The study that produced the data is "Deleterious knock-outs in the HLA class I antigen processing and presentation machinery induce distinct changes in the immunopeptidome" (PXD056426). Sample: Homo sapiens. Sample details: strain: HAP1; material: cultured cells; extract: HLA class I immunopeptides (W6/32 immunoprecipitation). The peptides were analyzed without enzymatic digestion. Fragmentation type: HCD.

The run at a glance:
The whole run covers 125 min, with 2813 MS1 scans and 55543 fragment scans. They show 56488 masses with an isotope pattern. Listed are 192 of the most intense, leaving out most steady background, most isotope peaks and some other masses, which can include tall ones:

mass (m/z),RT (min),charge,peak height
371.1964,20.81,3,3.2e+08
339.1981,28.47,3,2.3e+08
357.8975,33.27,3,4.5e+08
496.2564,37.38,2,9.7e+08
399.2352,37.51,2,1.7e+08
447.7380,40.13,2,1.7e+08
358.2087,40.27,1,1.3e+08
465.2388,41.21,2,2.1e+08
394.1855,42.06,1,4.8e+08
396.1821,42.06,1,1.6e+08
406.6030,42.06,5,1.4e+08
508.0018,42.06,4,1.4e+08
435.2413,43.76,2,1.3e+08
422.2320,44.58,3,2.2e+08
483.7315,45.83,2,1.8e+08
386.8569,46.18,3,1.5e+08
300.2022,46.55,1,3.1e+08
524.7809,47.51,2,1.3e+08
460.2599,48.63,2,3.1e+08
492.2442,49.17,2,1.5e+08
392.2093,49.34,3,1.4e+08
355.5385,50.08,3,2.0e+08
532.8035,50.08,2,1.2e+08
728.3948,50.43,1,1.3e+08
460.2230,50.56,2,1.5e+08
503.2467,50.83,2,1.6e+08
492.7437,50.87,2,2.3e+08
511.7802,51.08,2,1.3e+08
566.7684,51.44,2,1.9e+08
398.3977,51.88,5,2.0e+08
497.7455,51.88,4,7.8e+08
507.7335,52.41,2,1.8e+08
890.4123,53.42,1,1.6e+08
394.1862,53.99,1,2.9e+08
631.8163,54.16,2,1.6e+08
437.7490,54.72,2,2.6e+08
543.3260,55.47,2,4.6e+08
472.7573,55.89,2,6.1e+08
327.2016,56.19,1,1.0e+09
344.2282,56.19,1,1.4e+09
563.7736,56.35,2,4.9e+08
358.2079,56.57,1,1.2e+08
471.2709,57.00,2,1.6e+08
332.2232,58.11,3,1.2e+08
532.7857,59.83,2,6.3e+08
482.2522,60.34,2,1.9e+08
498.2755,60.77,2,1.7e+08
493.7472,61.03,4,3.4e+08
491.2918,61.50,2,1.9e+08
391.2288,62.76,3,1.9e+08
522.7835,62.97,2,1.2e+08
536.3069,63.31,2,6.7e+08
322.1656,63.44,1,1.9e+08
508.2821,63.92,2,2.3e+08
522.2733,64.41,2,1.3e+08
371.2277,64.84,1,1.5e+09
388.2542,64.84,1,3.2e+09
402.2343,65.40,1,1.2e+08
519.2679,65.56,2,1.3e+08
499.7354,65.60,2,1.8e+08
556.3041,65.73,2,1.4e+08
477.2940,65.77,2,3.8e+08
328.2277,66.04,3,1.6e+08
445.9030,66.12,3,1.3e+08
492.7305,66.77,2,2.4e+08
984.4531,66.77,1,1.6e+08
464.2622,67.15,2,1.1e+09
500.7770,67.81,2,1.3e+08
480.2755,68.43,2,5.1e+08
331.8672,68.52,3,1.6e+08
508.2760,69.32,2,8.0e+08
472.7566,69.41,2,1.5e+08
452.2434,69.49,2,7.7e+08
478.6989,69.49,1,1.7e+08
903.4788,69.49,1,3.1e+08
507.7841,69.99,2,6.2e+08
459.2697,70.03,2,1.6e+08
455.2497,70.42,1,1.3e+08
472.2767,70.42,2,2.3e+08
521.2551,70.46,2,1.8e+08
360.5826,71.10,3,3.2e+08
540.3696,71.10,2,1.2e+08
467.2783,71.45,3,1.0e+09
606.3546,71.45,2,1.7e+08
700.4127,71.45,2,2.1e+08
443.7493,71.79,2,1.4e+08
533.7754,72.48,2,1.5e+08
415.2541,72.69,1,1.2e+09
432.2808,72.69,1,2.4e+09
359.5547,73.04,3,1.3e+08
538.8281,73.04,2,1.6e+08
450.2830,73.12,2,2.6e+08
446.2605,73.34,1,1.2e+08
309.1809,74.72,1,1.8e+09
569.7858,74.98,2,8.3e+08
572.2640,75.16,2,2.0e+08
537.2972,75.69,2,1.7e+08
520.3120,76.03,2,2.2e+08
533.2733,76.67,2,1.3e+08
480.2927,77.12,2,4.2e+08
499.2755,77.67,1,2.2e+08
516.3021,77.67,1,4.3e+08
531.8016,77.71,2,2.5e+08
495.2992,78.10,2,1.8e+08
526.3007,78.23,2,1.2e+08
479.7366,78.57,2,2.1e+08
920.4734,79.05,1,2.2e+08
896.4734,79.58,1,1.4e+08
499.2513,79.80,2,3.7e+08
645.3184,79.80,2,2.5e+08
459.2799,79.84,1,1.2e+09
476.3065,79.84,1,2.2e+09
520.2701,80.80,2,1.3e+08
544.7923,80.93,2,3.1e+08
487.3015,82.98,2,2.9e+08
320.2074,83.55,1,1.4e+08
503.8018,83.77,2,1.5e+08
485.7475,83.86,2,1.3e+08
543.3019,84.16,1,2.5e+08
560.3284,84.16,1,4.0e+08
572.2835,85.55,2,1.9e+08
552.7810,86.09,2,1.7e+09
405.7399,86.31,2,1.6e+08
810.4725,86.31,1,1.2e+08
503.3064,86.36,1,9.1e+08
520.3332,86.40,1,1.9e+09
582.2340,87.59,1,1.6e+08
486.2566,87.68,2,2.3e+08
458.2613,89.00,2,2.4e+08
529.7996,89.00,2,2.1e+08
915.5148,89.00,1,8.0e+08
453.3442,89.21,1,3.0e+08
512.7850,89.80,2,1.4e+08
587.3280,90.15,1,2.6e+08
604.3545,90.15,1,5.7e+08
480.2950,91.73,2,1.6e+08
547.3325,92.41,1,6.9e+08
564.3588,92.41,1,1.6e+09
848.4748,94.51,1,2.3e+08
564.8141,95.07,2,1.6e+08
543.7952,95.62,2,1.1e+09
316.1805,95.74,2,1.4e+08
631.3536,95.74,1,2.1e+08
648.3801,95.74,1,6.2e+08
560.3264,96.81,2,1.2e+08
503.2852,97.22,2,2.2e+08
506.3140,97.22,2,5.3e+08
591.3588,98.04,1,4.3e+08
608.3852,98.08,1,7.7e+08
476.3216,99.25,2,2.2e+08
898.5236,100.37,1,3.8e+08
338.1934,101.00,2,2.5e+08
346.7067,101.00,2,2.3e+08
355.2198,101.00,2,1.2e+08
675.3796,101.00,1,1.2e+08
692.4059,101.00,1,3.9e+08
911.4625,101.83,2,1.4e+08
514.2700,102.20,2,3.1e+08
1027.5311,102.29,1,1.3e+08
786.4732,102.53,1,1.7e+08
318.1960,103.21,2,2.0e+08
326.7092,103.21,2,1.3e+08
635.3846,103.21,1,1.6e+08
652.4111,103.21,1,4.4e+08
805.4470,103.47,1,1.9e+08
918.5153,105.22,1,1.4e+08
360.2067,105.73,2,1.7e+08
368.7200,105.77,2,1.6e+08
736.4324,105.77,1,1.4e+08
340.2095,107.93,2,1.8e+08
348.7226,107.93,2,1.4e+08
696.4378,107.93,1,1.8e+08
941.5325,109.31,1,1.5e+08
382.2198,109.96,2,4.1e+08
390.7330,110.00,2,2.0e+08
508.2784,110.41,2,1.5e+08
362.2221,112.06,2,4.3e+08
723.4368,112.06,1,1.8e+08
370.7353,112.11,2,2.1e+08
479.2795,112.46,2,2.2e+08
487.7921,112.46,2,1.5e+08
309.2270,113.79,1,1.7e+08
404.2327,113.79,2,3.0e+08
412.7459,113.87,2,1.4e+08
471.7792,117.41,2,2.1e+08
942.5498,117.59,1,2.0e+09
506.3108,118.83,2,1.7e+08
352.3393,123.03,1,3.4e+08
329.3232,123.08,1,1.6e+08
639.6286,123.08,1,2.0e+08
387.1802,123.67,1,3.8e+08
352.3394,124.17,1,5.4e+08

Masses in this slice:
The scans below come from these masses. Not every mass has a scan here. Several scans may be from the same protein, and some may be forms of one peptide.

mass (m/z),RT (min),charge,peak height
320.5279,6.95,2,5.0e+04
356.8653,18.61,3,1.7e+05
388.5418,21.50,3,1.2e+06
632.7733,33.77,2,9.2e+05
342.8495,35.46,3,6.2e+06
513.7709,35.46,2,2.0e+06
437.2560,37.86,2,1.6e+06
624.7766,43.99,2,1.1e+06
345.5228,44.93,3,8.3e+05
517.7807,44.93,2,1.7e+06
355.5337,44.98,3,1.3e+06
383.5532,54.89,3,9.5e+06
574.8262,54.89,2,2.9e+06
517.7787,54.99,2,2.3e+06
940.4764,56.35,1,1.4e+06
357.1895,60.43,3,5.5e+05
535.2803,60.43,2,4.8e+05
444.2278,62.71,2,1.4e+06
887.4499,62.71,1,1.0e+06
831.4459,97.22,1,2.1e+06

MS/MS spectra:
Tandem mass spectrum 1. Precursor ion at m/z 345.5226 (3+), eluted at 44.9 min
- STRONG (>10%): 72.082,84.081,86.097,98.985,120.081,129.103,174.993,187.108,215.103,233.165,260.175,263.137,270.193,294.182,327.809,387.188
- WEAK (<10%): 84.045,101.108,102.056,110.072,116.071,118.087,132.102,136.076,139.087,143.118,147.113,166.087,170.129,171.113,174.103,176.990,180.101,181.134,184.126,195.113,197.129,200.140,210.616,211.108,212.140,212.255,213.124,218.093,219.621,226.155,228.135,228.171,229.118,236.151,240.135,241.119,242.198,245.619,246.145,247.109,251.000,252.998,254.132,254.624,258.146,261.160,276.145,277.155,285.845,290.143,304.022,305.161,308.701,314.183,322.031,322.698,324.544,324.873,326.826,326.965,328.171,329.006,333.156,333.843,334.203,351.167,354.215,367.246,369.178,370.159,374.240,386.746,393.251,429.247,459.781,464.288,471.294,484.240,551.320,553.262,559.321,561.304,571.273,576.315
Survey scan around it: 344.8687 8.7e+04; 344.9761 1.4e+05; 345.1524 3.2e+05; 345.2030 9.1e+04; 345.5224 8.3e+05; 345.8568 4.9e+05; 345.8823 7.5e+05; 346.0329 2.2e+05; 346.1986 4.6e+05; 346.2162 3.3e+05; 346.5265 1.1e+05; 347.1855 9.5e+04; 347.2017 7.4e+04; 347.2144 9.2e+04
Fragment assignments: 72.082 is V immonium, 84.045 is E-18 immonium, 84.081 is K-17 immonium, 101.108 is a1, 102.056 is E immonium, 120.081 is F immonium, 166.087 is y1, 197.129 is y3(2+), 240.135 is b2-18, 241.119 is b2-17, 258.146 is b2, 277.155 is y2-17, 294.182 is y2, 369.178 is b3-18, 370.159 is b3-17, 387.188 is b3, 393.251 is y3, 464.288 is y4, 484.240 is b4, 551.320 is y5, 553.262 is b5-18, 571.273 is b5
Putative peptide: KEEPSAVKF
Certainty: very strong
Source protein: Proliferation marker protein Ki-67 (MKI67, P46013)

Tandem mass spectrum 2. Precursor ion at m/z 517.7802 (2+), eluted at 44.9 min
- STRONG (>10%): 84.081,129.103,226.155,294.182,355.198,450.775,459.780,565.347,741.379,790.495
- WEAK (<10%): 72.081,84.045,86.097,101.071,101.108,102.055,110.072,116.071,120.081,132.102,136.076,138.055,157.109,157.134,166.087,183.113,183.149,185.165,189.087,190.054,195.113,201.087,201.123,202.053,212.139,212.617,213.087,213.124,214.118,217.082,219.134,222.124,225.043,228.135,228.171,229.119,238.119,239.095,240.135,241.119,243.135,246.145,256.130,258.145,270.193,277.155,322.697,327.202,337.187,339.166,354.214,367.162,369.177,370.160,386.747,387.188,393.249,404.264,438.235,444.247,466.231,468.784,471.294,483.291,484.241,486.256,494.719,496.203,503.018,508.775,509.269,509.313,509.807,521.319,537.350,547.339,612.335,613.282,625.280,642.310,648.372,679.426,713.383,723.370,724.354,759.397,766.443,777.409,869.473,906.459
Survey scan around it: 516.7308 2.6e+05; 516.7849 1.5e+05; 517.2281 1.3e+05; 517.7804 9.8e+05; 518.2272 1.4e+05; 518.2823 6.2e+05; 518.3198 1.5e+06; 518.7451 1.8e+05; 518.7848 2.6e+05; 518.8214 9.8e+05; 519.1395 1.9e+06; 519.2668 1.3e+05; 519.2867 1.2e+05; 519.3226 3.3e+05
Same neutral mass as scan 1, at another charge and at about the same time. Recurring here: scan 1's b2, b3, b4, y1, y2 and y3.
Fragment assignments: 72.081 is V immonium, 84.045 is E-18 immonium, 84.081 is K-17 immonium, 101.108 is a1, 102.055 is E immonium, 120.081 is F immonium, 166.087 is y1, 238.119 is int PSA-18, 240.135 is b2-18, 241.119 is b2-17, 256.130 is int PSA, 258.145 is b2, 277.155 is y2-17, 294.182 is y2, 355.198 is int PSAV, 369.177 is b3-18, 370.160 is b3-17, 387.188 is b3, 393.249 is y3, 466.231 is b4-18, 483.291 is int PSAVK, 484.241 is b4, 508.775 is parent-18(2+), 509.269 is parent-17(2+), 625.280 is b6-17, 642.310 is b6, 648.372 is y6, 713.383 is a7, 723.370 is b7-18, 724.354 is b7-17, 741.379 is b7, 759.397 is y7-18, 777.409 is y7, 869.473 is b8, 906.459 is y8
Putative peptide: KEEPSAVKF
Certainty: very strong
Source protein: Proliferation marker protein Ki-67 (MKI67, P46013)
Probably co-isolated: RLPPTPKQV, charge 2, m/z 518.32; its peaks: 246.145 is y2, 270.193 is b2, 471.294 is y4, 565.347 is b5, 766.443 is y7, 790.495 is b7

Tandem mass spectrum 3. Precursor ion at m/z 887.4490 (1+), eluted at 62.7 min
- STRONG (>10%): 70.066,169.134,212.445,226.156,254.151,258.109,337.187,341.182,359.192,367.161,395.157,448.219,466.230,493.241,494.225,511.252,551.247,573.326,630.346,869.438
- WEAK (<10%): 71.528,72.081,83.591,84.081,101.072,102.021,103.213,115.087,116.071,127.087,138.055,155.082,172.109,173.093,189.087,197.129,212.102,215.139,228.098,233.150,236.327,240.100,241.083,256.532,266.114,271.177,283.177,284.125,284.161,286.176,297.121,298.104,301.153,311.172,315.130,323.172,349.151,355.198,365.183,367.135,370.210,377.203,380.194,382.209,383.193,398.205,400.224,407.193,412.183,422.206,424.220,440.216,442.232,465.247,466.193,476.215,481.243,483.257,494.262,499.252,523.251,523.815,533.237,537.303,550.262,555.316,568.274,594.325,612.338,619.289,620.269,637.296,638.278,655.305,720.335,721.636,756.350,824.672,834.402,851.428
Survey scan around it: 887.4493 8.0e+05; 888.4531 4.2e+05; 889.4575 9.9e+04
Fragment assignments: 70.066 is P immonium, 72.081 is V immonium, 101.072 is a1, 215.139 is y2-18, 233.150 is y2, 254.151 is int GPV, 258.109 is b2, 266.114 is int EGP-18, 284.125 is int EGP, 311.172 is int GPVG, 315.130 is b3, 341.182 is int PVGS, 359.192 is y4-18, 377.203 is y4, 383.193 is int EGPV, 395.157 is b4-17, 412.183 is b4, 442.232 is int PVGST, 483.257 is a5, 493.241 is b5-18, 494.225 is b5-17, 511.252 is b5, 550.262 is b6-18, 551.247 is b6-17, 555.316 is y6-18, 568.274 is b6, 573.326 is y6, 612.338 is y7-18, 630.346 is y7, 637.296 is b7-18, 638.278 is b7-17, 655.305 is b7, 756.350 is b8, 869.438 is parent-18
Putative peptide: QEGPVGSTL
Certainty: very strong
Source protein: Myotubularin-related protein 5 (SBF1, O95248)

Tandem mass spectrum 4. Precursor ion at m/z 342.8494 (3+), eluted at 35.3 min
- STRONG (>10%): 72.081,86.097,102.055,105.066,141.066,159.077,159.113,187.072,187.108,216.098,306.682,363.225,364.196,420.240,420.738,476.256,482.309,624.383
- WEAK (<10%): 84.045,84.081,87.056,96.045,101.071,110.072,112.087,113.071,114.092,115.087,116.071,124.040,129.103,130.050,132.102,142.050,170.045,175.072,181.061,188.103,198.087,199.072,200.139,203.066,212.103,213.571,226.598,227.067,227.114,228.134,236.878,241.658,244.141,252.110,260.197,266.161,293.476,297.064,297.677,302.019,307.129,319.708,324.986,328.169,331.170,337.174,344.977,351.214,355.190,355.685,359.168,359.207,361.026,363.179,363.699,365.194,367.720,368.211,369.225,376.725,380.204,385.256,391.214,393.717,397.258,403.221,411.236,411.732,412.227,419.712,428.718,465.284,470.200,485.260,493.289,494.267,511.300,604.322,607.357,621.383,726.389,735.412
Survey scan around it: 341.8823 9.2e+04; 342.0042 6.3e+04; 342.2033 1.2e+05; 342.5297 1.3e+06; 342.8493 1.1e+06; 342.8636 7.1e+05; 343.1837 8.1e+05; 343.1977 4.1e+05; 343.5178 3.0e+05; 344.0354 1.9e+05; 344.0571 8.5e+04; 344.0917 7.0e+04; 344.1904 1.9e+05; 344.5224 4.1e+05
Fragment assignments: 84.045 is E-18 immonium, 86.097 is L/I immonium, 102.055 is E immonium, 112.087 is R-17 immonium, 114.092 is y1-18, 132.102 is y1, 159.077 is a2, 187.072 is b2, 241.658 is y4(2+), 319.708 is y5(2+), 337.174 is parent-17(3+), 351.214 is int RPP, 359.168 is int DSR, 363.225 is y6(2+), 385.256 is y3, 411.732 is y7-18(2+), 412.227 is y7-17(2+), 420.738 is y7(2+), 465.284 is y4-17, 476.256 is y8-18(2+), 482.309 is y4, 485.260 is y8(2+), 621.383 is y5-17
Putative peptide: GEDSRPPRL
Certainty: very strong
Source protein: Histone-lysine N-methyltransferase 2D (KMT2D, O14686)

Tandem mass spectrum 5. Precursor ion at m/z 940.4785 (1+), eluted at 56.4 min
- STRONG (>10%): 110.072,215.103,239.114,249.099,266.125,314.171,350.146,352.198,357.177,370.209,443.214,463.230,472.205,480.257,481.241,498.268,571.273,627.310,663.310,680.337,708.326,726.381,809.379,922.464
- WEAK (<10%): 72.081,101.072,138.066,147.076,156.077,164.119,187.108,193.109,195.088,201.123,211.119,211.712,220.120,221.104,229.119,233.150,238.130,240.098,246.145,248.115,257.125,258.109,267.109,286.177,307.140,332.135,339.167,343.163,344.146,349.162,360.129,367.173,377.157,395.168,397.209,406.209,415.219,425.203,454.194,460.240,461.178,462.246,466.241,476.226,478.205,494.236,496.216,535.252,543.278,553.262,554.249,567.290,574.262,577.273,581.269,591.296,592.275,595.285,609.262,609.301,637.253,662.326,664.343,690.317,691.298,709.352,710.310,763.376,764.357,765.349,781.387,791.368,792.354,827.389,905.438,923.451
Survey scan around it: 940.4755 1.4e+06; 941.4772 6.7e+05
Fragment assignments: 72.081 is V immonium, 101.072 is Q immonium, 110.072 is H immonium, 187.108 is a2, 201.123 is int VE-28, 211.119 is int HT-28, 215.103 is b2, 221.104 is int HT-18, 229.119 is int VE, 233.150 is y2, 238.130 is int QH-28, 239.114 is int HT, 240.098 is int EQ-18, 258.109 is int EQ, 266.125 is int QH, 286.177 is a3, 314.171 is b3, 339.167 is int VEQ-18, 344.146 is int DVE, 349.162 is int QHT-18, 352.198 is y3-18, 357.177 is int VEQ, 367.173 is int QHT, 370.209 is y3, 377.157 is int EQH-18, 395.168 is int EQH, 415.219 is a4, 425.203 is b4-18, 443.214 is b4, 472.205 is int DVEQ, 480.257 is y4-18, 481.241 is y4-17, 494.236 is int VEQH, 496.216 is int EQHT, 498.268 is y4, 543.278 is a5, 553.262 is b5-18, 554.249 is b5-17, 571.273 is b5, 609.301 is y5-18, 627.310 is y5, 680.337 is a6, 690.317 is b6-18, 708.326 is b6, 709.352 is y6-17, 726.381 is y6, 781.387 is a7, 791.368 is b7-18, 792.354 is b7-17, 809.379 is b7, 922.464 is parent-18, 923.451 is parent-17
Putative peptide: VDVEQHTL
Certainty: very strong
Source protein: G2/mitotic-specific cyclin-B1 (CCNB1, P14635) (or a close relative)

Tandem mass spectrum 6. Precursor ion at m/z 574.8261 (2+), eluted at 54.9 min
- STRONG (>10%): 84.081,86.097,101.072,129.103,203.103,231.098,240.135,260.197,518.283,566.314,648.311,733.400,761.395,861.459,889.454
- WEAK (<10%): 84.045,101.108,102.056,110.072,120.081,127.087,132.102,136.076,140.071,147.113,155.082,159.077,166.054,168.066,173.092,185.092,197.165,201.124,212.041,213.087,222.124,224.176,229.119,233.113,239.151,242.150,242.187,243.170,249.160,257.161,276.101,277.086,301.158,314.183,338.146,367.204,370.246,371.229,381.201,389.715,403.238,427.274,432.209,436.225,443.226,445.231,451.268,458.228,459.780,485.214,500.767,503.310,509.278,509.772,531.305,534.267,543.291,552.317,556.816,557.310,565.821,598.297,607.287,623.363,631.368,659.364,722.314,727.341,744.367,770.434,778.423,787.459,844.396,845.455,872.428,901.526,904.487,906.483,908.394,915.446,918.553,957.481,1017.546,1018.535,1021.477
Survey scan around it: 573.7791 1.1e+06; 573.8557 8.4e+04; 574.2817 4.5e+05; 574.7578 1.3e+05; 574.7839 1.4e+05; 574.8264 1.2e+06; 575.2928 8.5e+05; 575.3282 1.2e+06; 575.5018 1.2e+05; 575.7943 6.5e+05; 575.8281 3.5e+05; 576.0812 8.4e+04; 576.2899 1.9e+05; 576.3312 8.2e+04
Fragment assignments: 84.045 is E-18 immonium, 84.081 is K-17 immonium, 86.097 is L/I immonium, 101.072 is Q immonium, 101.108 is K immonium, 102.056 is E immonium, 120.081 is F immonium, 132.102 is y1, 203.103 is a2, 213.087 is b2-18, 231.098 is b2, 242.187 is y2-18, 243.170 is y2-17, 260.197 is y2, 370.246 is y3-18, 371.229 is y3-17, 381.201 is b6(2+), 436.225 is b7-18(2+), 445.231 is b7(2+), 451.268 is y7-17(2+), 459.780 is y7(2+), 500.767 is b8-17(2+), 509.278 is b8(2+), 531.305 is int FRNI, 534.267 is b4, 565.821 is parent-18(2+), 566.314 is parent-17(2+), 648.311 is b5, 733.400 is a6, 744.367 is b6-17, 761.395 is b6, 861.459 is a7, 872.428 is b7-17, 889.454 is b7, 901.526 is y7-17, 918.553 is y7, 1017.546 is b8
Putative peptide: TEFRNIQKL
Certainty: very strong
Source protein: Proliferation marker protein Ki-67 (MKI67, P46013)

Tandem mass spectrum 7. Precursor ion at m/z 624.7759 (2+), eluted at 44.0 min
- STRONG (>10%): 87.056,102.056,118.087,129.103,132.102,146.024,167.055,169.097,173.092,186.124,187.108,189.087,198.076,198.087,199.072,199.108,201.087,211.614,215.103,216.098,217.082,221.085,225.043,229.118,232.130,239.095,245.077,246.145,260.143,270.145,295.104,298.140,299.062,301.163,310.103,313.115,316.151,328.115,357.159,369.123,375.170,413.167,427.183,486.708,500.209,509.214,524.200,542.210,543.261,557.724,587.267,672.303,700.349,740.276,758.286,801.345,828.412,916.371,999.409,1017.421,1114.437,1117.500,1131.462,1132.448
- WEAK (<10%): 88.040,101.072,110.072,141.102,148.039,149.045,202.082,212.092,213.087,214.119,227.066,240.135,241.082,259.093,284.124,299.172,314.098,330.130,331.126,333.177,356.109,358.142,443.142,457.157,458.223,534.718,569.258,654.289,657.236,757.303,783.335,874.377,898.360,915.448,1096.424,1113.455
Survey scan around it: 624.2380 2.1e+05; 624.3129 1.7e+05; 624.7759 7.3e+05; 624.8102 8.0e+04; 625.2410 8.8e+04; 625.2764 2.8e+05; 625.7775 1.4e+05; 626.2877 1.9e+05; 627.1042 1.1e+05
Fragment assignments: 87.056 is N immonium, 88.040 is D immonium, 102.056 is E immonium, 118.087 is y1, 214.119 is y2-18, 215.103 is y2-17, 232.130 is y2, 260.143 is b2, 284.124 is int DPA, 298.140 is int PAE, 313.115 is int DTN-18, 316.151 is y3-17, 330.130 is int AEE, 331.126 is int DTN, 333.177 is y3, 357.159 is b3-18, 358.142 is b3-17, 375.170 is b3, 413.167 is int DPAE, 427.183 is int PAEE, 500.209 is b9-18(2+), 509.214 is b9(2+), 542.210 is int PAEED, 543.261 is b5, 557.724 is b10-17(2+), 654.289 is b6-18, 672.303 is b6, 783.335 is b7-18, 801.345 is b7, 874.377 is y8, 898.360 is b8-18, 916.371 is b8, 999.409 is b9-18, 1017.421 is b9, 1113.455 is b10-18, 1114.437 is b10-17, 1131.462 is b10
Putative peptide: KMDPAEEDTNV
Certainty: very strong
Source protein: Syndecan-2 (SDC2, P34741)

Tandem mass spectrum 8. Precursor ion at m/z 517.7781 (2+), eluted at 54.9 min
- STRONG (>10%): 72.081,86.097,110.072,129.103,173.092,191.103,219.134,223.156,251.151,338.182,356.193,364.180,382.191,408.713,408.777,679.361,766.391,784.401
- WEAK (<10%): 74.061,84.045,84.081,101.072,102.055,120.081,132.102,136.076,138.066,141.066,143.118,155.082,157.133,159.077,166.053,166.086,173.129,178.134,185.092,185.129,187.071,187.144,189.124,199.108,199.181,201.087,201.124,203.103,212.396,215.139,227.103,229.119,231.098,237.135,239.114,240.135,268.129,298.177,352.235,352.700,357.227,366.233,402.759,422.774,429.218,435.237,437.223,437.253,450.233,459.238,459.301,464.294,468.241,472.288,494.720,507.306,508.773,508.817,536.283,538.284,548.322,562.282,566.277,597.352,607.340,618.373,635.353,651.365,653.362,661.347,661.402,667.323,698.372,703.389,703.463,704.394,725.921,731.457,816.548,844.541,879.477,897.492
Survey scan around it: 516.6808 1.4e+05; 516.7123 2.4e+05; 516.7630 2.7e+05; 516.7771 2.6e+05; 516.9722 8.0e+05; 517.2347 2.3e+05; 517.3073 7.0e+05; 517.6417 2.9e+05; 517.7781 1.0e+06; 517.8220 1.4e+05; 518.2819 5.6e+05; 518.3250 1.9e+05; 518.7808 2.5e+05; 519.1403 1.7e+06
Fragment assignments: 72.081 is V immonium, 74.061 is T immonium, 86.097 is L/I immonium, 110.072 is H immonium, 199.108 is int PT, 201.124 is y2-18, 219.134 is y2, 223.156 is a2, 237.135 is int VH, 239.114 is int HT, 251.151 is b2, 298.177 is int PTV, 338.182 is y3-18, 356.193 is y3, 364.180 is b3-18, 382.191 is b3, 408.713 is b7(2+), 429.218 is int MPTV, 435.237 is int PTVH, 437.253 is y4-18, 450.233 is b8-18(2+), 459.238 is b8(2+), 508.773 is parent-18(2+), 536.283 is int PTVHT, 562.282 is b5-18, 635.353 is y6-18, 651.365 is a6, 653.362 is y6, 661.347 is b6-18, 679.361 is b6, 766.391 is y7-18, 784.401 is y7, 879.477 is y8-18, 897.492 is y8
Putative peptide: HIMPTVHTV
Certainty: very strong
Source protein: Activity-dependent neuroprotector homeobox protein 2 (ADNP2, Q6IQ32)

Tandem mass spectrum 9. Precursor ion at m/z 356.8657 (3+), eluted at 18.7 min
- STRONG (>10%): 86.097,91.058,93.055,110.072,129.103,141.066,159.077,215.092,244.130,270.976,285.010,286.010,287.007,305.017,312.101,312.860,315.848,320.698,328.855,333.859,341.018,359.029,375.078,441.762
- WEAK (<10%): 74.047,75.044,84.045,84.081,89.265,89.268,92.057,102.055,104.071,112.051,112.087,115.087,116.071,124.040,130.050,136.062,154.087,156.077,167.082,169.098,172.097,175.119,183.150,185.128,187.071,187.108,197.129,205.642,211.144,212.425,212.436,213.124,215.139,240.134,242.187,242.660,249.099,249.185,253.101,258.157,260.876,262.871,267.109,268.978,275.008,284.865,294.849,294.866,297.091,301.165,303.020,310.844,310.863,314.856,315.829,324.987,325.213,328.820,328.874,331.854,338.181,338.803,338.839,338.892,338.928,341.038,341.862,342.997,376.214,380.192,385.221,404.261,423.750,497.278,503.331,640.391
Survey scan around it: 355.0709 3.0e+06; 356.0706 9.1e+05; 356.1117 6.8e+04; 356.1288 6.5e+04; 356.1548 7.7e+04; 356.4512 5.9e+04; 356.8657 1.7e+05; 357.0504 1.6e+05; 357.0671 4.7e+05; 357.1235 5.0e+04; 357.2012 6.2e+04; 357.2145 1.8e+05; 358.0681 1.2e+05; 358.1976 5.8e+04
Fragment assignments: 84.045 is E-18 immonium, 84.081 is K-17 immonium, 86.097 is L/I immonium, 102.055 is E immonium, 110.072 is H immonium, 112.087 is R-17 immonium, 159.077 is a2, 175.119 is y1, 187.071 is b2, 320.698 is y5(2+), 376.214 is y6-18(2+), 385.221 is y6(2+), 404.261 is y3, 441.762 is y7(2+), 497.278 is y8-18(2+), 503.331 is y4, 640.391 is y5
Putative peptide: GEIEHVTKR
Certainty: strong
Source protein: Condensin-2 complex subunit D3 (NCAPD3, P42695)

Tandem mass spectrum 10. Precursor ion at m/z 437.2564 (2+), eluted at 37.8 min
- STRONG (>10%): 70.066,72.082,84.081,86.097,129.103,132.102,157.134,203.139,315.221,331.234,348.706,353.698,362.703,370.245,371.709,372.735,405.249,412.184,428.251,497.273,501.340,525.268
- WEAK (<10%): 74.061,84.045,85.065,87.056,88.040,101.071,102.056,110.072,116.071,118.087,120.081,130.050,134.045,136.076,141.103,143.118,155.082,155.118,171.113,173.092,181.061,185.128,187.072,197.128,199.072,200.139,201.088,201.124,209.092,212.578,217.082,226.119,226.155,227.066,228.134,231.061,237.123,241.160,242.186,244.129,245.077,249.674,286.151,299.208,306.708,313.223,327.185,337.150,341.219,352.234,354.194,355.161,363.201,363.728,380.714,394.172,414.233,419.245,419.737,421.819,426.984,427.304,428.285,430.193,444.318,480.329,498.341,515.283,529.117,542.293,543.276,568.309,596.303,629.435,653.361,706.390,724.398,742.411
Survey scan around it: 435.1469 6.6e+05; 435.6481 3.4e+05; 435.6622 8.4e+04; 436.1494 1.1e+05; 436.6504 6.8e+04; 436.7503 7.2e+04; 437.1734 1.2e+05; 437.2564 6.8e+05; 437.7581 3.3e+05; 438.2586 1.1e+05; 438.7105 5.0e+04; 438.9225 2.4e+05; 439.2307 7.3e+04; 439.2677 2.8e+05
Fragment assignments: 84.045 is E-18 immonium, 84.081 is K-17 immonium, 86.097 is L/I immonium, 88.040 is D immonium, 102.056 is a1, 132.102 is y1, 143.118 is int GI-28, 171.113 is int GI, 185.128 is y2-18, 200.139 is int KA, 203.139 is y2, 217.082 is a2, 227.066 is b2-18, 242.186 is int IK, 244.129 is int DK, 245.077 is b2, 299.208 is int KGI, 306.708 is y6-17(2+), 313.223 is y3-18, 315.221 is y6(2+), 327.185 is b6-18(2+), 331.234 is y3, 355.161 is b3-18, 362.703 is b7-18(2+), 363.728 is y7-18(2+), 370.245 is int GIKA, 371.709 is b7(2+), 372.735 is y7(2+), 412.184 is b4-18, 414.233 is int DKGI, 427.304 is int KGIK, 428.251 is parent-18(2+), 430.193 is b4, 444.318 is y4, 501.340 is y5, 515.283 is a5, 525.268 is b5-18, 543.276 is b5, 629.435 is y6, 653.361 is b6-18, 724.398 is b7-18, 742.411 is b7
Putative peptide: EDKGIKAL
Certainty: very strong
Source protein: Proliferation marker protein Ki-67 (MKI67, P46013)

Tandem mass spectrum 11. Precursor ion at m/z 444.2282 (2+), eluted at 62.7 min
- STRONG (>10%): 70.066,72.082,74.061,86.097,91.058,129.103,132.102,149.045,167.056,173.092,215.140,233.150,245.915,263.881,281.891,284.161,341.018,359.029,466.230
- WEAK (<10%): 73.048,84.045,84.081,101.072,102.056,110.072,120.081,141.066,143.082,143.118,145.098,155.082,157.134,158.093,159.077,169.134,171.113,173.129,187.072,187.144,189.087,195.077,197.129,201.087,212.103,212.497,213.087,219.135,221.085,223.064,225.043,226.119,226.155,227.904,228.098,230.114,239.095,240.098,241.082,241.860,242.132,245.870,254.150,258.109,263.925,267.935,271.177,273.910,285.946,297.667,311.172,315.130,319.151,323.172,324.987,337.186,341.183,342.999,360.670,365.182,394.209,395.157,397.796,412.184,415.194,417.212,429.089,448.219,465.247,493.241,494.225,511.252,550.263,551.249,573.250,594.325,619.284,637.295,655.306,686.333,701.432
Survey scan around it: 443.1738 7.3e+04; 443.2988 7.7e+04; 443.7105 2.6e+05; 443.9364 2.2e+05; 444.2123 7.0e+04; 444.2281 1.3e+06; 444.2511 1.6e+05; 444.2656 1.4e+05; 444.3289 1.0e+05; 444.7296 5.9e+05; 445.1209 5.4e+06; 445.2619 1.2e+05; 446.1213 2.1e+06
The same neutral mass as scan 3, in a different charge state and at about the same time. Shared peaks include scan 3's b2, b3, b4, b5, b7 and y2.
Fragment assignments: 70.066 is P immonium, 72.082 is V immonium, 74.061 is T immonium, 84.045 is E-18 immonium, 86.097 is L/I immonium, 101.072 is a1, 102.056 is E immonium, 132.102 is y1, 215.140 is y2-18, 230.114 is a2, 233.150 is y2, 240.098 is b2-18, 241.082 is b2-17, 254.150 is int GPV, 258.109 is b2, 311.172 is int GPVG, 315.130 is b3, 341.183 is int PVGS, 395.157 is b4-17, 412.184 is b4, 493.241 is b5-18, 494.225 is b5-17, 511.252 is b5, 550.263 is b6-18, 551.249 is b6-17, 637.295 is b7-18, 655.306 is b7
Putative peptide: QEGPVGSTL
Certainty: very strong
Source protein: Myotubularin-related protein 5 (SBF1, O95248)

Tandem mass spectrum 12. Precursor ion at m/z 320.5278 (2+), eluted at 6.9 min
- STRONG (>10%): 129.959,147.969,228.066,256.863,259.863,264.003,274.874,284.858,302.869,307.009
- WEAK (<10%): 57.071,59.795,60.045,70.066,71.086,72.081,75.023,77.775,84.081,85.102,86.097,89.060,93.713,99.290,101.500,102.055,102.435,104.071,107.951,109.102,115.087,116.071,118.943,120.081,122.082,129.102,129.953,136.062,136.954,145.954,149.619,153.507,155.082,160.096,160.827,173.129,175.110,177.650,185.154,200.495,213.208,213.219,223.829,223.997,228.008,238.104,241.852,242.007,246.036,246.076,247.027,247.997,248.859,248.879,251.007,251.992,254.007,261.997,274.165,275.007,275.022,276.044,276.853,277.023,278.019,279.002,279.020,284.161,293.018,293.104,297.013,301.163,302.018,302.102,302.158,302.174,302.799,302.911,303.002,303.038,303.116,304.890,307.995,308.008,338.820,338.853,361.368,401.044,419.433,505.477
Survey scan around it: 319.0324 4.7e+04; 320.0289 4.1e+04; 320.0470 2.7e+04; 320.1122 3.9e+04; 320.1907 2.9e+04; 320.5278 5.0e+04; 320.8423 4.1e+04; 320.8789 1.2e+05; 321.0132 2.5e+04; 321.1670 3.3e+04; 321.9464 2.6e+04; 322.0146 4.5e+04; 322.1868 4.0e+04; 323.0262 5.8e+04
Fragment assignments: none
Putative peptide: unidentified

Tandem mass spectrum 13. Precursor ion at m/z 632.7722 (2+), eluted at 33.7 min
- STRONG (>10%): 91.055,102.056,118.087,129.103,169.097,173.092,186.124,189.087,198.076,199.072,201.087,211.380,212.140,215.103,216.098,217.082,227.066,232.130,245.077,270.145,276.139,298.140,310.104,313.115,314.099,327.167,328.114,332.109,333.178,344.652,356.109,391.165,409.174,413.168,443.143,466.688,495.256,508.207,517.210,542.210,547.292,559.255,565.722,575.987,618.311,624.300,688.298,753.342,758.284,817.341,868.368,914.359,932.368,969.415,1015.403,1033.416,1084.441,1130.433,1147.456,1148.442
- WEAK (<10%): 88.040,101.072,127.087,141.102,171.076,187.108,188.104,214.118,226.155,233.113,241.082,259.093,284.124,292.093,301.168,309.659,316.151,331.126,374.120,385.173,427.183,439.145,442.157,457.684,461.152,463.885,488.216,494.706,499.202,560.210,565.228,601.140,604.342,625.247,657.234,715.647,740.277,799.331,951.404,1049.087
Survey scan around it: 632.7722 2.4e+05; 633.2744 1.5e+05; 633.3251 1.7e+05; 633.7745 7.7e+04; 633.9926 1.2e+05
Relative to scan 7, this peptide measures about 15.99 Da heavier. Shared peaks include scan 7's y1, y2 and y3. Moved by the same mass: scan 7's b2 to 276.139, b3 to 391.165, b5 to 559.255, b6 to 688.298, b7 to 817.341.
Fragment assignments: 88.040 is D immonium, 102.056 is E immonium, 118.087 is y1, 141.102 is int PA-28, 169.097 is int PA, 173.092 is int AE-28, 188.104 is int TN-28, 189.087 is int DT-28, 199.072 is int DT-18, 201.087 is int AE, 212.140 is b2-64, 214.118 is y2-18, 215.103 is y2-17, 216.098 is int TN, 217.082 is int DT, 227.066 is int ED-18, 232.130 is y2, 241.082 is int EE-18, 245.077 is int ED, 259.093 is int EE, 276.139 is b2, 284.124 is int DPA, 298.140 is int PAE, 313.115 is int DTN-18, 316.151 is y3-17, 327.167 is b3-64, 331.126 is int DTN, 333.178 is y3, 344.652 is b6(2+), 356.109 is int EED-18, 374.120 is int EED, 391.165 is b3, 409.174 is b7(2+), 413.168 is int DPAE, 427.183 is int PAEE, 457.684 is b8-18(2+), 466.688 is b8(2+), 488.216 is b4, 495.256 is b5-64, 508.207 is b9-18(2+), 517.210 is b9(2+), 542.210 is int PAEED, 559.255 is b5, 565.228 is b10-18(2+), 565.722 is b10-17(2+), 624.300 is b6-64, 688.298 is b6, 753.342 is b7-64, 799.331 is b7-18, 817.341 is b7, 868.368 is b8-64, 914.359 is b8-18, 932.368 is b8, 969.415 is b9-64, 1015.403 is b9-18, 1033.416 is b9, 1130.433 is b10-17, 1147.456 is b10
Putative peptide: KM[Oxidation]DPAEEDTNV
Certainty: very strong
Source protein: Syndecan-2 (SDC2, P34741)

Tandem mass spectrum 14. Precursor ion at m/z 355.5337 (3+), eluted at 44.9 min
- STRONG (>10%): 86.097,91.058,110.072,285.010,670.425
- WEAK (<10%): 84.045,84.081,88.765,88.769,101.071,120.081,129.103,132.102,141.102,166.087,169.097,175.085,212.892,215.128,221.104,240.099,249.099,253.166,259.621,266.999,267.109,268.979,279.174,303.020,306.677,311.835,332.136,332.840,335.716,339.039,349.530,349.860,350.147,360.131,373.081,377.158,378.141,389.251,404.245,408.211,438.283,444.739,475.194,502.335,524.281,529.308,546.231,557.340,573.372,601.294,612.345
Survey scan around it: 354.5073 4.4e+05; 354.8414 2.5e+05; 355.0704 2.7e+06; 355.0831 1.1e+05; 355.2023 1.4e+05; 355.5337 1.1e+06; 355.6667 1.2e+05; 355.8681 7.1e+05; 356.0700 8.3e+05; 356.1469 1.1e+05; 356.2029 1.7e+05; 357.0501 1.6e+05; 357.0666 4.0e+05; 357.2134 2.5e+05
Fragment assignments: 84.045 is E-18 immonium, 86.097 is L/I immonium, 101.071 is a1, 110.072 is H immonium, 132.102 is y1, 240.099 is b2-18, 335.716 is y6(2+), 349.530 is parent-18(3+), 349.860 is parent-17(3+), 377.158 is b3-18, 378.141 is b3-17, 389.251 is y3, 404.245 is y7(2+), 408.211 is b7-17(2+), 438.283 is int PAIR, 475.194 is b4-17, 502.335 is y4, 546.231 is b5-17, 573.372 is y5, 670.425 is y6
Putative peptide: QEHPAIRTL
Certainty: very strong
Source protein: Ran-binding protein 6 (RANBP6, O60518)

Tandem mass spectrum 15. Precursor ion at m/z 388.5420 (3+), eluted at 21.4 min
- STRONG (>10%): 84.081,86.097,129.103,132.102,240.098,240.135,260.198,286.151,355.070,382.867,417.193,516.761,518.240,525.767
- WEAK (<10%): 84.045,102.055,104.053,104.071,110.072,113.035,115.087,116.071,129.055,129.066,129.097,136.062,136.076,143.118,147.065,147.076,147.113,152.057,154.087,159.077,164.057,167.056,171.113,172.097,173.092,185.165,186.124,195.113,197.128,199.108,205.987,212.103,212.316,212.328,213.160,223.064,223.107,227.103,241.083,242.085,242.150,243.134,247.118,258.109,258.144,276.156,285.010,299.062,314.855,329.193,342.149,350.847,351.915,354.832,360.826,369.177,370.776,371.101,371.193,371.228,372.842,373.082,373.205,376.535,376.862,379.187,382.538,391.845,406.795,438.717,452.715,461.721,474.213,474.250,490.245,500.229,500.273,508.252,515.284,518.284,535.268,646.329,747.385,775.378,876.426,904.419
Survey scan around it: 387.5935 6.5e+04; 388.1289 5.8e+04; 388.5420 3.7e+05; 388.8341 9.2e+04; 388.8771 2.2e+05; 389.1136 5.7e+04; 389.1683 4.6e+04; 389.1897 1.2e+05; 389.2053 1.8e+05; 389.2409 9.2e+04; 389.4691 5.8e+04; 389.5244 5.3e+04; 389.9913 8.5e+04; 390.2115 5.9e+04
Fragment assignments: 84.045 is E-18 immonium, 84.081 is K-17 immonium, 86.097 is L/I immonium, 102.055 is E immonium, 104.053 is M immonium, 132.102 is y1, 260.198 is y2, 286.151 is b2, 371.228 is y3-18, 379.187 is b6-18(2+), 382.538 is parent-18(3+), 382.867 is parent-17(3+), 417.193 is b3, 452.715 is b7(2+), 490.245 is a4, 500.229 is b4-18, 500.273 is y4-18, 508.252 is b8-17(2+), 515.284 is int KEEK, 516.761 is b8(2+), 518.240 is b4, 518.284 is y4, 646.329 is b5, 747.385 is a6, 775.378 is b6, 876.426 is a7, 904.419 is b7
Putative peptide: REMTKEEKL
Certainty: very strong
Source protein: Translation initiation factor eIF2B subunit delta (EIF2B4, Q9UI10)

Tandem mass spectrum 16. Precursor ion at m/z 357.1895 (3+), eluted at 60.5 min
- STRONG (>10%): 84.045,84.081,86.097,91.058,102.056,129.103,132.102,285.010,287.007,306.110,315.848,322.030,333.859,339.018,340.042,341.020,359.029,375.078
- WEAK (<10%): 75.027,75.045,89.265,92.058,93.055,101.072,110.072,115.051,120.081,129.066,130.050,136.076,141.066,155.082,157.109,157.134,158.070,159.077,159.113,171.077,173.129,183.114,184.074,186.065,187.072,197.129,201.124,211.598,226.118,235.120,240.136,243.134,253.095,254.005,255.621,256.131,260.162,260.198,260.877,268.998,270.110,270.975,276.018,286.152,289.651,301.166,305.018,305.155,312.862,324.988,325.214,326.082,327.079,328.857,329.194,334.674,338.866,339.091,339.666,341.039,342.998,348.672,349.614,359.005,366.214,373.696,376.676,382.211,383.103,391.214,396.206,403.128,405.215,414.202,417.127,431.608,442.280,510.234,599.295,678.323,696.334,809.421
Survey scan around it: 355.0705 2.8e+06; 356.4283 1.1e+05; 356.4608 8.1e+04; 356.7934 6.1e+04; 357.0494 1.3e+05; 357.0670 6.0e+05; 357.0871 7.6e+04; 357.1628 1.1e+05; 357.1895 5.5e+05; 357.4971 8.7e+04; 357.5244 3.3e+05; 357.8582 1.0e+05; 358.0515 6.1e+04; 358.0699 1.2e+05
Fragment assignments: 84.045 is E-18 immonium, 84.081 is K-17 immonium, 86.097 is L/I immonium, 102.056 is E immonium, 110.072 is H immonium, 132.102 is y1, 240.136 is b2-18, 243.134 is y2-18, 255.621 is b4(2+), 305.155 is b5(2+), 339.666 is b6-18(2+), 348.672 is b6(2+), 396.206 is b7-18(2+), 405.215 is b7(2+), 510.234 is b4, 678.323 is b6-18, 696.334 is b6, 809.421 is b7
Putative peptide: KEHDVSLEI
Certainty: very strong
Source protein: Hyaluronan and proteoglycan link protein 3 (HAPLN3, Q96S86)

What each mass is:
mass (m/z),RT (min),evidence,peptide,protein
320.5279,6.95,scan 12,unassigned,-
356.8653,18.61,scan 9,GEIEHVTKR,NCAPD3
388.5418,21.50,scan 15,REMTKEEKL,EIF2B4
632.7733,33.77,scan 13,KM[Oxidation]DPAEEDTNV,SDC2
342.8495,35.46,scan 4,GEDSRPPRL,KMT2D
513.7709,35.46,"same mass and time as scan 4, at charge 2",GEDSRPPRL,KMT2D
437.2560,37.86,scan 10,EDKGIKAL,MKI67
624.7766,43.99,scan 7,KMDPAEEDTNV,SDC2
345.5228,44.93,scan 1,KEEPSAVKF,MKI67
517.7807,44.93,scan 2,KEEPSAVKF,MKI67
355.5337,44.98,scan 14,QEHPAIRTL,RANBP6
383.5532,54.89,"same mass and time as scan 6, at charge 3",TEFRNIQKL,MKI67
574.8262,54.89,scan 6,TEFRNIQKL,MKI67
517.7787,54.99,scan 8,HIMPTVHTV,ADNP2
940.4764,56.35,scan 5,VDVEQHTL,CCNB1 (or a close relative)
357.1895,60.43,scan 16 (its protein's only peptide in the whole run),KEHDVSLEI,HAPLN3 (rests on one peptide)
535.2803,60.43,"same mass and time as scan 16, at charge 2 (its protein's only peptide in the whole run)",KEHDVSLEI,HAPLN3 (rests on one peptide)
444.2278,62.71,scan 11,QEGPVGSTL,SBF1
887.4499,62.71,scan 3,QEGPVGSTL,SBF1
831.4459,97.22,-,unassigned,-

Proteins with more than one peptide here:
- Scans 1, 2, 6 and 10: 3 peptides of Proliferation marker protein Ki-67 (MKI67, P46013). These scans cover residues 879-887, 2734-2742 and 2759-2766 of its 3256 residues.